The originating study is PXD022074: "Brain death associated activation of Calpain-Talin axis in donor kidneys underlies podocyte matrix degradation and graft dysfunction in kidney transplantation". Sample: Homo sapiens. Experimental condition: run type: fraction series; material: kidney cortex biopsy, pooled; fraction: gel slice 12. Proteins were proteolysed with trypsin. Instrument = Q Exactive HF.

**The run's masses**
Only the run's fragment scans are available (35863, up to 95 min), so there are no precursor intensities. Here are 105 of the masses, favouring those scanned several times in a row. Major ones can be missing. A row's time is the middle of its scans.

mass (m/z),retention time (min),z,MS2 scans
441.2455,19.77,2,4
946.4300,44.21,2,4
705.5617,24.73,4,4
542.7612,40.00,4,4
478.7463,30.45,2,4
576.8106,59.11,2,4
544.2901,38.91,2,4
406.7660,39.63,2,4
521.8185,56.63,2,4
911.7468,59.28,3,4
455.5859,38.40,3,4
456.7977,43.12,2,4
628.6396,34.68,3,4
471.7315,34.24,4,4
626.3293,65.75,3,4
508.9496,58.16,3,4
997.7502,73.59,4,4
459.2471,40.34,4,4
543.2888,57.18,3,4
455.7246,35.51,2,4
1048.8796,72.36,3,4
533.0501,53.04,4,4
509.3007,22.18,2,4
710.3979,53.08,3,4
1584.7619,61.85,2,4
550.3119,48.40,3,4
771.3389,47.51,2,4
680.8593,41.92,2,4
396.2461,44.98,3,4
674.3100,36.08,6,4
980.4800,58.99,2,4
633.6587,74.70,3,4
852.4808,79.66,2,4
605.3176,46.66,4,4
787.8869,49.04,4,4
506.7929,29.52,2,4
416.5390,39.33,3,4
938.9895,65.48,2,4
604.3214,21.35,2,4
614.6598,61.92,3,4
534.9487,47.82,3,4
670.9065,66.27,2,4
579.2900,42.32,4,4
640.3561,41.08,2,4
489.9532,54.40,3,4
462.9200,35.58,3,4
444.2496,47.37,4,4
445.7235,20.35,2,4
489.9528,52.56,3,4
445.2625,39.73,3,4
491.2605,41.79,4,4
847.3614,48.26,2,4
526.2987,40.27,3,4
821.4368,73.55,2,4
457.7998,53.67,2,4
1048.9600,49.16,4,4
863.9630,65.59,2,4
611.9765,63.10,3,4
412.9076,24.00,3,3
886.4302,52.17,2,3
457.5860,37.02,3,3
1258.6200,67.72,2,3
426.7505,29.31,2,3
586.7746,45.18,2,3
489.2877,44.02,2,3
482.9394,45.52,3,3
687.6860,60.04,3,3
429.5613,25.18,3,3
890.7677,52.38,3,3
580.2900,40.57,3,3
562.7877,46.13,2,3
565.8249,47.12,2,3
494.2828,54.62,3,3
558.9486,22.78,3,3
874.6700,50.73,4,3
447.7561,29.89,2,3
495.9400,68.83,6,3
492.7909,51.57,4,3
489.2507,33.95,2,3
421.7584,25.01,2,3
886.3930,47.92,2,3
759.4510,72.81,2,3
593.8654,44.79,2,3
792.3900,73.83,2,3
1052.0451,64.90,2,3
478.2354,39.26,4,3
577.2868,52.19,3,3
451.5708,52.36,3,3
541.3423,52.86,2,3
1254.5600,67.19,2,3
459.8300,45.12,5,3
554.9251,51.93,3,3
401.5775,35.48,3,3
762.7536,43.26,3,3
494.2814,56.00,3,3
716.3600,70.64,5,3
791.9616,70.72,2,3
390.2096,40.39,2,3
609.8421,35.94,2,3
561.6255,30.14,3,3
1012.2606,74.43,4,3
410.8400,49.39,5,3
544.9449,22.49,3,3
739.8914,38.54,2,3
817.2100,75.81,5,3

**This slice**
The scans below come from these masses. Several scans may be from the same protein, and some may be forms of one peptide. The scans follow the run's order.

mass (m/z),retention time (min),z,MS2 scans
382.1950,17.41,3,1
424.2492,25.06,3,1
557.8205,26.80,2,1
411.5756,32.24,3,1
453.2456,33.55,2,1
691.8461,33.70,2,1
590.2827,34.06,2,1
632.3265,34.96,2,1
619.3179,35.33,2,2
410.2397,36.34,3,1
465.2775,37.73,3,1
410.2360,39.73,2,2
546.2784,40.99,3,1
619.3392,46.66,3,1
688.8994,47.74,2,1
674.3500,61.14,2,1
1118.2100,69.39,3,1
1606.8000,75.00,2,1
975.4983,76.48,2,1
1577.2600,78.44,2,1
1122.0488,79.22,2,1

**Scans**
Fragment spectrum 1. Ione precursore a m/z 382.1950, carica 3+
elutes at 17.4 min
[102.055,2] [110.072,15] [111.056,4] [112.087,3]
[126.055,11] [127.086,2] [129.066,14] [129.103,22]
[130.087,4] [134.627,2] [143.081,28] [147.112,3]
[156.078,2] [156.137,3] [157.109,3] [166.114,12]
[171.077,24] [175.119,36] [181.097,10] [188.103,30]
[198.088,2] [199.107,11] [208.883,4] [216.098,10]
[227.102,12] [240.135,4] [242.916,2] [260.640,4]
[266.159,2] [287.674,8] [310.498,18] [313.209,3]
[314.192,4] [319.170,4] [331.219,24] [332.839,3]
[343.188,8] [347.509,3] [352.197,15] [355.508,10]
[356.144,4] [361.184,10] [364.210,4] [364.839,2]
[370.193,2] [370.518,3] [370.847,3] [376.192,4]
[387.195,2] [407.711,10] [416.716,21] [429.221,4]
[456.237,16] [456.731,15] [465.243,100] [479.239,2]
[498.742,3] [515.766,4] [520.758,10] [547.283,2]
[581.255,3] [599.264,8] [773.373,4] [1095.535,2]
What each peak is:
  102.055 imm E
  112.087 imm R-NH3
  157.109 y1-H2O
  166.114 y2²⁺
  175.119 y1
  181.097 TP-H2O internal
  188.103 a2
  198.088 b2-H2O
  199.107 TP internal
  216.098 b2
  227.102 PE internal
  287.674 y4²⁺
  310.498 y7³⁺
  313.209 y2-H2O
  314.192 y2-NH3
  331.219 y2
  343.188 y5-H2O²⁺
  352.197 y5²⁺
  356.144 PEE internal
  376.192 prec-H2O³⁺
  407.711 y6-H2O²⁺
  416.716 y6²⁺
  429.221 y3-NH3
  456.237 y7-H2O²⁺
  456.731 y7-NH3²⁺
  465.243 y7²⁺
  515.766 y8²⁺
  599.264 PEEKD internal
Sequences that fit:
1) NTPEEKDRR, probability 0.99

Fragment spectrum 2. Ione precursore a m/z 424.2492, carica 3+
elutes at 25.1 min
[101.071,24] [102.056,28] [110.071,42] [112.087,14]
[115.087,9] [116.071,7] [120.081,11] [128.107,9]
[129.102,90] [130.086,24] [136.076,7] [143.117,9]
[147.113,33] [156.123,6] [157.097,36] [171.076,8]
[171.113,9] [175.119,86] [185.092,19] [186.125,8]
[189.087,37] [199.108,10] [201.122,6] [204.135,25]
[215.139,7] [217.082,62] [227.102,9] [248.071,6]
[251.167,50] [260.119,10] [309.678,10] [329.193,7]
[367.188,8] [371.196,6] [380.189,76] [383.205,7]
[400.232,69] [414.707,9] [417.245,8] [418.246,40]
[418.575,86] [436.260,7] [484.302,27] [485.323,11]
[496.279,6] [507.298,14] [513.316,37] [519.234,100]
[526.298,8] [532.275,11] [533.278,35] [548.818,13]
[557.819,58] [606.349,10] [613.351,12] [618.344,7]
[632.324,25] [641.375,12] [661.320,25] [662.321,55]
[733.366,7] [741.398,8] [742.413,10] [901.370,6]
What each peak is:
  101.071 imm Q
  102.056 imm E
  112.087 imm R-NH3
  175.119 y1
  251.167 y4²⁺
  329.193 b3
  371.196 LQE internal
  383.205 b4-NH3
  400.232 b4
  418.246 prec-H2O³⁺
  418.575 prec-NH3³⁺
  436.260 y7²⁺
  484.302 y4-NH3
  485.323 a5
  507.298 y9²⁺
  513.316 b5
  548.818 b10²⁺
  557.819 y10²⁺
  641.375 b6
  741.398 y6-NH3
Sequences that fit:
1) RTAALQEGLRR, probability 0.99

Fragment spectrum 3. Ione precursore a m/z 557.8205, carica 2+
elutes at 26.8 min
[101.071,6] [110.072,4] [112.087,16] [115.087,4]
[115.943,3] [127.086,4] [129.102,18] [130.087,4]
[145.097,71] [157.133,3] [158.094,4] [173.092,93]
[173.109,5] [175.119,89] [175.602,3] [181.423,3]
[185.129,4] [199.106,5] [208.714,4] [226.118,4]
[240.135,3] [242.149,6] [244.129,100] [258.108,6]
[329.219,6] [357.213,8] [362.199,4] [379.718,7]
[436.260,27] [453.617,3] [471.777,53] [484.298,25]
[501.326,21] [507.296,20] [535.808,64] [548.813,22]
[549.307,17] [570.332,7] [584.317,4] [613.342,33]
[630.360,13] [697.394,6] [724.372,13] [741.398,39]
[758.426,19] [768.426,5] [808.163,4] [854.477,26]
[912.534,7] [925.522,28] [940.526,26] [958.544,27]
Against scan 2, this peptide measures about 156.10 Da lighter. Recurring here: that scan's y1, y7²⁺ and y9²⁺. Moved by the same mass: scan 2's b3 to 173.092 (b2 here), b4 to 244.129 (b3 here), b5 to 357.213 (b4 here).
What each peak is:
  101.071 imm Q
  112.087 imm R-NH3
  145.097 a2
  157.133 AL-CO internal
  158.094 y1-NH3
  173.092 b2
  175.119 y1
  185.129 AL internal
  226.118 b3-H2O
  242.149 LQ internal
  244.129 b3
  258.108 QE internal
  329.219 a4
  357.213 b4
  379.718 y6²⁺
  436.260 y7²⁺
  471.777 y8²⁺
  484.298 y4-NH3
  501.326 y4
  507.296 y9²⁺
  548.813 prec-H2O²⁺
  549.307 prec-NH3²⁺
  613.342 y5-NH3
  741.398 y6-NH3
  758.426 y6
  854.477 y7-NH3
  925.522 y8-NH3
  940.526 b9
Sequences that fit:
1) TAALQEGLRR, probability 0.99

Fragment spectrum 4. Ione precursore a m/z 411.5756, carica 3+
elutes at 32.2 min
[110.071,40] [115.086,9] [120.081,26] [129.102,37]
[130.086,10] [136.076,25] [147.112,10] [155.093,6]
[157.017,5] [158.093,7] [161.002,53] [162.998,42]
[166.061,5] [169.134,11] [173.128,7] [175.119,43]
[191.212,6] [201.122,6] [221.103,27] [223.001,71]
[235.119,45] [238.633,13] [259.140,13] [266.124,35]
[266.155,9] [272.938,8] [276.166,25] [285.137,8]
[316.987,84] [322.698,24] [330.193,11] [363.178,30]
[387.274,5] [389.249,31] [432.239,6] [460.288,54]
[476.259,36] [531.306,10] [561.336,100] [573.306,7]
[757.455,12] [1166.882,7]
What each peak is:
  110.071 imm H
  158.093 y1-NH3
  175.119 y1
  238.633 b4²⁺
  259.140 y2-NH3
  276.166 y2
  330.193 b3-H2O
  363.178 PHQ internal
  389.249 y3
  460.288 y4
  476.259 b4
  561.336 y5
  573.306 b5
  757.455 y7
Sequences that fit:
1) LPHQPVTAITR, probability 0.99

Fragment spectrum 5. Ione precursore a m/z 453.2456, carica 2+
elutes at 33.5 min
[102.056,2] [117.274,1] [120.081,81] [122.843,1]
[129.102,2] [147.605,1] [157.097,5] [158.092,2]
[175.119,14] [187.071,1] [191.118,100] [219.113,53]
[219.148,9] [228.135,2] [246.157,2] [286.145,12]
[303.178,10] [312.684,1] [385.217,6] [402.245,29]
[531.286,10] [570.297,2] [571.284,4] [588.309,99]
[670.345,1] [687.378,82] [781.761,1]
What each peak is:
  102.056 imm E
  120.081 imm F
  129.102 VG-CO internal
  157.097 VG internal
  158.092 y1-NH3
  175.119 y1
  187.071 GE internal
  191.118 a2
  219.113 b2
  228.135 VGA internal
  246.157 y2
  286.145 y6-NH3²⁺
  303.178 y3
  385.217 y4-NH3
  402.245 y4
  531.286 y5
  570.297 y6-H2O
  571.284 y6-NH3
  588.309 y6
  670.345 y7-NH3
  687.378 y7
Sequences that fit:
1) AFVGEVGAR, probability 0.99

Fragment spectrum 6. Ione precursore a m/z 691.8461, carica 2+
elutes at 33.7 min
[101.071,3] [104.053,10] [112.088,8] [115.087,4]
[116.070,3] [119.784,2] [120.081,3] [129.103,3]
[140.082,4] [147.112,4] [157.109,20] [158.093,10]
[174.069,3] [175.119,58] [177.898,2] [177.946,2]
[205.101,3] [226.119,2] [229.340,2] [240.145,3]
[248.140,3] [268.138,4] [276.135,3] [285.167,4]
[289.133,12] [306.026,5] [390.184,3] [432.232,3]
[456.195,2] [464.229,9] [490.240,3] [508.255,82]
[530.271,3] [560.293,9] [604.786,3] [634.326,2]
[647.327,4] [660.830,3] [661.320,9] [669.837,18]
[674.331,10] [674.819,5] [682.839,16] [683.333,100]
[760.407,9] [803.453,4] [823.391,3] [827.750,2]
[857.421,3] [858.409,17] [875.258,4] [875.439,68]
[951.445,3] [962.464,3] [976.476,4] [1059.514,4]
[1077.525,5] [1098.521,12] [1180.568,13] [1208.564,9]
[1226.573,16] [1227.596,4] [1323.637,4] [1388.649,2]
What each peak is:
  101.071 imm Q
  104.053 imm M
  112.088 imm R-NH3
  120.081 imm F
  157.109 y1-H2O
  158.093 y1-NH3
  175.119 y1
  248.140 QF-CO internal
  268.138 b2-NH3
  276.135 QF internal
  285.167 b2
  289.133 y2-NH3
  390.184 y3-NH3
  432.232 b3
  490.240 y4-H2O
  508.255 y4
  530.271 b9-H2O²⁺
  560.293 b4
  604.786 b10²⁺
  647.327 b5
  682.839 prec-H2O²⁺
  683.333 prec-NH3²⁺
  760.407 b6
  823.391 y7
  857.421 b7-H2O
  858.409 b7-NH3
  875.439 b7
  951.445 y8
  976.476 b8
  1059.514 b9-H2O
  1077.525 b9
  1098.521 y9
  1180.568 a10
  1208.564 b10
  1226.573 y10
Sequences that fit:
1) RQFQSLDTTMR, probability 0.99

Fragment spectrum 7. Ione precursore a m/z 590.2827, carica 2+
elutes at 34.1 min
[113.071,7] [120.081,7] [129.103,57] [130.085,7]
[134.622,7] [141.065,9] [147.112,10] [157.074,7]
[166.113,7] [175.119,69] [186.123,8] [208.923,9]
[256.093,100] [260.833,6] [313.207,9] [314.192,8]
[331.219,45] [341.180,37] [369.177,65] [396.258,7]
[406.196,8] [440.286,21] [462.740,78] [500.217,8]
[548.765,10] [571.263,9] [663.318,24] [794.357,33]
What each peak is:
  113.071 a2
  141.065 b2
  175.119 y1
  256.093 b3
  313.207 y2-H2O
  314.192 y2-NH3
  331.219 y2
  341.180 a4
  369.177 b4
  406.196 y6²⁺
  462.740 y7²⁺
  500.217 b5
  548.765 y9²⁺
  663.318 y5-NH3
  794.357 y6-NH3
Sequences that fit:
1) [Delta:H(2)C(2)]-GGDLMAYDRR, probability 0.90

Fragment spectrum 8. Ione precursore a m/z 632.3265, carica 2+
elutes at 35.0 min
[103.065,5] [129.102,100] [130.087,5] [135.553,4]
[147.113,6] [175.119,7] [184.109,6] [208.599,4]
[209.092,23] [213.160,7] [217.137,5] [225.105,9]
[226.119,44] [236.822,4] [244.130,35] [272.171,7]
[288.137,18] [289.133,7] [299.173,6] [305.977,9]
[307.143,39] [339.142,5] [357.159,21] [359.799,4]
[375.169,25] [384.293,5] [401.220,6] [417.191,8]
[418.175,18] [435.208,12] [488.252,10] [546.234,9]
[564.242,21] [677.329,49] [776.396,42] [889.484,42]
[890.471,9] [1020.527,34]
What each peak is:
  129.102 y1-H2O
  130.087 y1-NH3
  147.113 y1
  213.160 LV internal
  226.119 b2-H2O
  244.130 b2
  289.133 y2-H2O
  307.143 y2
  357.159 b3-H2O
  375.169 b3
  417.191 y3-H2O
  418.175 y3-NH3
  435.208 y3
  488.252 b4
  546.234 y4-H2O
  564.242 y4
  677.329 y5
  776.396 y6
  889.484 y7
  1020.527 y8
Sequences that fit:
1) DKMLVIEQC[Carbamidomethyl]K, probability 0.99

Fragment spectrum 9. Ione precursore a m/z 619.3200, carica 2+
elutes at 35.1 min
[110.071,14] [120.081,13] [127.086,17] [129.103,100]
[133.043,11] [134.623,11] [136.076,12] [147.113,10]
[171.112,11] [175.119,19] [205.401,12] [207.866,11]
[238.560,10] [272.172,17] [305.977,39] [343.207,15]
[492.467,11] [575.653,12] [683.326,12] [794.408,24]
What each peak is: none made
Sequences that fit: no confident match

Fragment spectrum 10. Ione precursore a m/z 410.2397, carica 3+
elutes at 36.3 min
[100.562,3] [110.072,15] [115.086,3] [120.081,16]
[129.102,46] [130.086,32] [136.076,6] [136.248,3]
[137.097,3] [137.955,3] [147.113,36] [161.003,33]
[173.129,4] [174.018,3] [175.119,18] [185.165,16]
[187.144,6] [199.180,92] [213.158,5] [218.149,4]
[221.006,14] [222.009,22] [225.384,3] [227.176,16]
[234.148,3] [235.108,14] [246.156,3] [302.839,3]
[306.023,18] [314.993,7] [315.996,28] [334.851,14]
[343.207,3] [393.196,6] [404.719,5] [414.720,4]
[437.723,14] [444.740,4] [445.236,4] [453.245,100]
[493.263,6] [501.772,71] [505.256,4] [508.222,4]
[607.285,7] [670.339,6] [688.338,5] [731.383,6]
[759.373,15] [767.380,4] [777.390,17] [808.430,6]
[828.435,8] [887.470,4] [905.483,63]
What each peak is:
  120.081 imm F
  129.102 y1-H2O
  130.086 y1-NH3
  147.113 y1
  199.180 a2
  218.149 y2
  227.176 b2
  334.851 y9³⁺
  404.719 y7²⁺
  453.245 y8²⁺
  493.263 y9-NH3²⁺
  501.772 y9²⁺
  505.256 y5
  688.338 PFREAS internal
  808.430 y7
  887.470 y8-H2O
  905.483 y8
Sequences that fit:
1) LIPPFREASAK, probability 0.99

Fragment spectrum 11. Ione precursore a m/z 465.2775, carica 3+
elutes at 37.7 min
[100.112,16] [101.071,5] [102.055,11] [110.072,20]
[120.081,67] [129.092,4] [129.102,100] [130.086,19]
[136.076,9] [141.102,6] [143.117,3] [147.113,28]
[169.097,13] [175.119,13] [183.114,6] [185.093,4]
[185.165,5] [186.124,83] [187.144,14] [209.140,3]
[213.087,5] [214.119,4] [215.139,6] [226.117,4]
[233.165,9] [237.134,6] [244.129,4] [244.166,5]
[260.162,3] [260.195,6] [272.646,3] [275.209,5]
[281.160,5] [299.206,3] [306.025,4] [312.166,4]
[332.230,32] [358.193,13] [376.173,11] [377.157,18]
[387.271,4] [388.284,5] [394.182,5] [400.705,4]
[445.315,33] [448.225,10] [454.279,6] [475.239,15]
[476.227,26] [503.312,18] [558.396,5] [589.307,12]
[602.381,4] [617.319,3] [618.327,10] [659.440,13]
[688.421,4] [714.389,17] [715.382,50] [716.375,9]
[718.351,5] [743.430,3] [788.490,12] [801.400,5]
What each peak is:
  101.071 a1
  102.055 imm E
  110.072 imm H
  129.102 y1-H2O
  130.086 y1-NH3
  147.113 y1
  275.209 y2
  299.206 IGK internal
  332.230 y3
  376.173 b3-H2O
  377.157 b3-NH3
  394.182 b3
  445.315 y4
  475.239 b4-H2O
  476.227 b4-NH3
  558.396 y5
  589.307 b5-NH3
  659.440 y6
  718.351 b6-NH3
  788.490 y7
Sequences that fit:
1) QQHVIETLIGKK, probability 0.99

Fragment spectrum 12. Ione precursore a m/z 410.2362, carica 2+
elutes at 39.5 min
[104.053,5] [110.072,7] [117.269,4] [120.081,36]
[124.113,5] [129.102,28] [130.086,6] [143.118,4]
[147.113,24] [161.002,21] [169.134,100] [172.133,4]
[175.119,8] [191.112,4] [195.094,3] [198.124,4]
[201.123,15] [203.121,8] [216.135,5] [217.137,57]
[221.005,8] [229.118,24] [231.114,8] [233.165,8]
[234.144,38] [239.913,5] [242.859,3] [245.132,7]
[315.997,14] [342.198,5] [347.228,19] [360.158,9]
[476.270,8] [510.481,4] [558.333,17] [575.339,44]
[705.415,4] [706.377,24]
What each peak is:
  104.053 imm M
  129.102 y1-H2O
  130.086 y1-NH3
  147.113 y1
  216.135 y2-H2O
  217.137 a2
  234.144 y2
  245.132 b2
  347.228 y3
  360.158 MVE internal
  476.270 y4
  575.339 y5
  706.377 y6
Sequences that fit:
1) LMVELSK, probability 0.95

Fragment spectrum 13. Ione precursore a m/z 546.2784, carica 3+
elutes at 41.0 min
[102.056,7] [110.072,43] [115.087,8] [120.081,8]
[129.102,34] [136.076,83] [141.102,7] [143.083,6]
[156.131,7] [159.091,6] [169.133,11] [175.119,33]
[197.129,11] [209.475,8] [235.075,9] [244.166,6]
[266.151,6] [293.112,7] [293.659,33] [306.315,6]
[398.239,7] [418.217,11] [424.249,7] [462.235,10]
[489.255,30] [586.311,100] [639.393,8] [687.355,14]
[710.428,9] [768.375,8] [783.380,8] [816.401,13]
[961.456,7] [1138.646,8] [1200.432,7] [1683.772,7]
What each peak is:
  102.056 imm E
  136.076 imm Y
  159.091 imm W
  169.133 VP-CO internal
  175.119 y1
  197.129 VP internal
  235.075 b2
  293.112 YE internal
  293.659 y5²⁺
  398.239 b4-CH4SO
  418.217 y3
  462.235 b4
  489.255 y4
  586.311 y5
  687.355 y6
  816.401 y7
  961.456 y8-H2O
Sequences that fit:
1) SM[Oxidation]KVPVYETPAGWR, probability 0.99

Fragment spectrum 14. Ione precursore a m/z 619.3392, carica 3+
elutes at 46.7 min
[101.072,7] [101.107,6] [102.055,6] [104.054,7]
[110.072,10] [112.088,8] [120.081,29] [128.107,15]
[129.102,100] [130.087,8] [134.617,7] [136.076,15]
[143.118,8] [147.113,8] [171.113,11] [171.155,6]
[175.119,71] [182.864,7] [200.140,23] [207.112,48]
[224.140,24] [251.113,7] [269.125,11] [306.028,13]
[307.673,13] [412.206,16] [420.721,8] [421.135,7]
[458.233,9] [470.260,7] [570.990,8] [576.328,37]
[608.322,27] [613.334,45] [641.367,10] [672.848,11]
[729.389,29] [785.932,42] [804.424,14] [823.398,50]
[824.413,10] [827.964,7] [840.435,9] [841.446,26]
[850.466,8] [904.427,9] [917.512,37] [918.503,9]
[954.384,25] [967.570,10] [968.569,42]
What each peak is:
  102.055 a1
  112.088 imm R-NH3
  136.076 imm Y
  175.119 y1
  269.125 b2-NH3
  307.673 y5²⁺
  412.206 y7-NH3²⁺
  420.721 y7²⁺
  458.233 y4
  470.260 y8²⁺
  576.328 y14³⁺
  608.322 y10²⁺
  613.334 prec-H2O³⁺
  641.367 b5
  672.848 y11²⁺
  729.389 y12²⁺
  785.932 y13²⁺
  804.424 b6
  823.398 y7-NH3
  840.435 y7
  841.446 b14²⁺
  917.512 b7
Sequences that fit:
1) ERIIEYLVPERGPER, probability 0.99

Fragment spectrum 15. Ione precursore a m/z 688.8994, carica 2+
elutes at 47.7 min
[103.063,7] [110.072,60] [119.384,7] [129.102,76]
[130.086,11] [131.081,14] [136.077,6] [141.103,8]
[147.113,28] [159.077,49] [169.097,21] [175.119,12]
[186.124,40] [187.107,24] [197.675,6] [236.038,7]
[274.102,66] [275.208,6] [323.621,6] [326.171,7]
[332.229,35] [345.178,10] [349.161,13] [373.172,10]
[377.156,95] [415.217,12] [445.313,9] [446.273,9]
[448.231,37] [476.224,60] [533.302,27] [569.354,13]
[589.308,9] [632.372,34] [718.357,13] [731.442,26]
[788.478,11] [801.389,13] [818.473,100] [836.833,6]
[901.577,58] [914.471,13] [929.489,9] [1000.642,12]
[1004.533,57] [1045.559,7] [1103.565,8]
Against scan 11, the neutral mass is about 17.03 Da lighter. Shared peaks include scan 11's y1, y2, y3, y4 and y7. Moved by the same mass: scan 11's b3 to 377.156.
What each peak is:
  110.072 imm H
  129.102 y1-H2O
  130.086 y1-NH3
  147.113 y1
  275.208 y2
  332.229 y3
  349.161 a3
  377.156 b3
  445.313 y4
  448.231 a4
  476.224 b4
  569.354 y10²⁺
  589.308 b5
  718.357 b6
  788.478 y7
  801.389 b7-H2O
  901.577 y8
  914.471 b8-H2O
  1000.642 y9
  1045.559 b9
Sequences that fit:
1) [Gln->pyro-Glu]-QQHVIETLIGKK, probability 0.99

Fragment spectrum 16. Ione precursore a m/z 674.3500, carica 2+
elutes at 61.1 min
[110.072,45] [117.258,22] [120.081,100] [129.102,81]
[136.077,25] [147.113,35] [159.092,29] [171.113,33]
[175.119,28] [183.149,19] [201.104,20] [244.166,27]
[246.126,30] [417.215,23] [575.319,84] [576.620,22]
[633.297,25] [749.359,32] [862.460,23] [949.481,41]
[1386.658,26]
What each peak is:
  120.081 imm F
  129.102 y1-H2O
  147.113 y1
  171.113 b2
  244.166 y2
  575.319 y5
  749.359 y6
  949.481 y8
Sequences that fit:
1) LGLDSLC[Propionamide]PFSPK, probability 0.90

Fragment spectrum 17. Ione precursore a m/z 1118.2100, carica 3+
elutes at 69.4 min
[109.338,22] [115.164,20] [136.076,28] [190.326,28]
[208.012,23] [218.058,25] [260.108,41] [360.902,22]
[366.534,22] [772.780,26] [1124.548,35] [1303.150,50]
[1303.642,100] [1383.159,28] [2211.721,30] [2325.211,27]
What each peak is:
  260.108 b3
  1124.548 y20²⁺
  1303.150 y23²⁺
  1303.642 y23²⁺+i
  1383.159 y24²⁺
Sequences that fit:
1) MGALDVC[Carbamidomethyl]PFIPVRGVSVDEC[Carbamidomethyl]VLC[Carbamidomethyl]AQAFGQR as its M+1 isotope, probability 0.60
2) another sequence or form, probability 0.40

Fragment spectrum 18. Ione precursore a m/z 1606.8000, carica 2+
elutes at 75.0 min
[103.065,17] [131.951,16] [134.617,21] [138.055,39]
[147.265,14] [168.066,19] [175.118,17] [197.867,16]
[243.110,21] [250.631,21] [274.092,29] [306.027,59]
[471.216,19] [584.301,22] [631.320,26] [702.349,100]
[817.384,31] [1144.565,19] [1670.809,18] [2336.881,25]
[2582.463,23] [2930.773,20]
What each peak is:
  175.118 y1
  243.110 b2
  471.216 b4
  584.301 b5
  631.320 y6
  702.349 y7
  817.384 y8
  1144.565 y11
  1670.809 y16
Sequences that fit:
1) NQEVIDAISGAITQTPGC[Carbamidomethyl]VLLDVDAGPSTNR as its M+1 isotope, probability 0.85
2) another sequence or form, probability 0.15

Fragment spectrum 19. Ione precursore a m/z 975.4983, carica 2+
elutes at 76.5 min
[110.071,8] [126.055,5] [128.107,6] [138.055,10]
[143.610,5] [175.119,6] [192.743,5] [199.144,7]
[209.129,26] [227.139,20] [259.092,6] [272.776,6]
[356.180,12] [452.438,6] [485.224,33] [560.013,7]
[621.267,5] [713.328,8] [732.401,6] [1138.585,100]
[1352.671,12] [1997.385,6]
What each peak is:
  128.107 a1
  175.119 y1
  199.144 a2
  209.129 b2-H2O
  227.139 b2
  259.092 EE internal
  356.180 b3
  485.224 b4
  713.328 b6
  1138.585 y10
  1352.671 y12
Sequences that fit:
1) [Acetyl]-LAEELDVPVYLYGEAAR, probability 0.40
2) another sequence or form, probability 0.60

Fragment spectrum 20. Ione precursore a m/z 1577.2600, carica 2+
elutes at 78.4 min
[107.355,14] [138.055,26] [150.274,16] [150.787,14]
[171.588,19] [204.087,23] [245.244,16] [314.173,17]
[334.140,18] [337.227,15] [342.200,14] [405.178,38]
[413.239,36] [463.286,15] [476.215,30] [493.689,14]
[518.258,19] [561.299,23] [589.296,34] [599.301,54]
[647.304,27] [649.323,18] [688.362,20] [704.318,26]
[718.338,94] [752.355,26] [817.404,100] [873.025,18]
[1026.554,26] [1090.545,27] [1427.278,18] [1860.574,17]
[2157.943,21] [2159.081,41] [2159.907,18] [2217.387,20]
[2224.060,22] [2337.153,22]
What each peak is:
  334.140 FAD internal
  342.200 LEV internal
  405.178 b4
  413.239 ALEV internal
  476.215 b5
  561.299 a6
  589.296 b6
  688.362 y6-CH4SO
  718.338 b7
  752.355 y6
  817.404 b8
  1026.554 y9-CH4SO
  1090.545 y9
Sequences that fit:
1) AFADALEVIPMALSENSGMNPIQTM[Oxidation]TEVR as its M+2 isotope, probability 0.65
2) AFADALEVIPMALSENSGMN[Deamidated]PIQTM[Oxidation]TEVR as its M+1 isotope, probability 0.10
3) AFADALEVIPMALSEN[Deamidated]SGMNPIQTM[Oxidation]TEVR as its M+1 isotope, probability 0.10
A deamidated peptide is hard to tell from a heavier isotope of the unmodified one.

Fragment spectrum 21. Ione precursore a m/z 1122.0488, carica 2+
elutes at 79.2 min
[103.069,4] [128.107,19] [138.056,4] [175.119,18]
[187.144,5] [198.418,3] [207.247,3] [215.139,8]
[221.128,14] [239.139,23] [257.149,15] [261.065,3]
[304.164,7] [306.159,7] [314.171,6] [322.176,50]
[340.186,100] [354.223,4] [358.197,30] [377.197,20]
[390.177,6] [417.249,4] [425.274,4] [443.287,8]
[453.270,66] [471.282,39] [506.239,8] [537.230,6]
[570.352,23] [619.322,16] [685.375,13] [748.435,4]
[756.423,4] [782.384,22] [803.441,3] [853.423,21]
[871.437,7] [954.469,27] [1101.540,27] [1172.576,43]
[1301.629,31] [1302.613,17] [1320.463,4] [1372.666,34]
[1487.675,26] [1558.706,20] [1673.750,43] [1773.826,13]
What each peak is:
  128.107 a1
  175.119 y1
  187.144 TL-CO internal
  215.139 TL internal
  239.139 b2-H2O
  257.149 b2
  306.159 y2
  314.171 LEA internal
  340.186 b3-H2O
  358.197 b3
  377.197 y3
  443.287 a4
  453.270 b4-H2O
  471.282 b4
  506.239 y4
  570.352 b5
  619.322 y5
  685.375 b6
  782.384 y6
  853.423 y7
  871.437 b8
  954.469 y8
  1101.540 y9
  1172.576 y10
  1301.629 y11
  1372.666 y12
  1487.675 y13
  1558.706 y14
  1673.750 y15
Sequences that fit:
1) [Acetyl]-LTTLVDADAEAFTAYLEAMR, probability 0.90

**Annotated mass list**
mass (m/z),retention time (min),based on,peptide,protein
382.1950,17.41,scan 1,NTPEEKDRR,FTCD
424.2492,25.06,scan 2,RTAALQEGLRR,FTCD
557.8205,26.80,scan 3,TAALQEGLRR,FTCD
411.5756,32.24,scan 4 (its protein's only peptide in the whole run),LPHQPVTAITR,SMTNL2 (rests on one peptide)
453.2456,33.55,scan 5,AFVGEVGAR,FTCD
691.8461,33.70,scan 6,RQFQSLDTTMR,FTCD
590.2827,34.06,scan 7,[Delta:H(2)C(2)]-GGDLMAYDRR,HNRNPK
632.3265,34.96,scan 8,DKMLVIEQC[Carbamidomethyl]K,CCT5
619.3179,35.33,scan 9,no label,-
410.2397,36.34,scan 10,LIPPFREASAK,FTCD
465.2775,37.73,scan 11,QQHVIETLIGKK,CCT5
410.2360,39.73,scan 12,LMVELSK,CCT5
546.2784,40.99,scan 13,SM[Oxidation]KVPVYETPAGWR,PGM5
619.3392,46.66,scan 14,ERIIEYLVPERGPER,FTCD
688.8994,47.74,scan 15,[Gln->pyro-Glu]-QQHVIETLIGKK,CCT5
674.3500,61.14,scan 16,LGLDSLC[Propionamide]PFSPK,FTCD
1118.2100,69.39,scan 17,MGALDVC[Carbamidomethyl]PFIPVRGVSVDEC[Carbamidomethyl]VLC[Carbamidomethyl]AQAFGQR as its M+1 isotope (uncertain),"FTCD, if the peptide is right"
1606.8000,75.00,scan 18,NQEVIDAISGAITQTPGC[Carbamidomethyl]VLLDVDAGPSTNR as its M+1 isotope,FTCD
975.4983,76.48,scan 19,[Acetyl]-LAEELDVPVYLYGEAAR (only a guess),"FTCD, if the peptide is right"
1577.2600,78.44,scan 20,AFADALEVIPMALSENSGMNPIQTM[Oxidation]TEVR as its M+2 isotope (uncertain),CCT5
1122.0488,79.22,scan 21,[Acetyl]-LTTLVDADAEAFTAYLEAMR,FTCD

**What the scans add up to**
- Scans 1, 2, 3, 5, 6, 10, 14, 16, 18 and 21: 10 peptides of Formimidoyltransferase-cyclodeaminase (FTCD, O95954). These scans cover residues 16-46, 307-333, 342-350, 382-392, 394-424 and 428-446 of its 541 residues. Scans 17 and 19 may belong here too.
- Scans 8, 11, 12, 15 and 20: 4 peptides of T-complex protein 1 subunit epsilon (CCT5, P48643). These scans cover residues 90-96, 369-378, 450-478 and 503-514 of its 541 residues.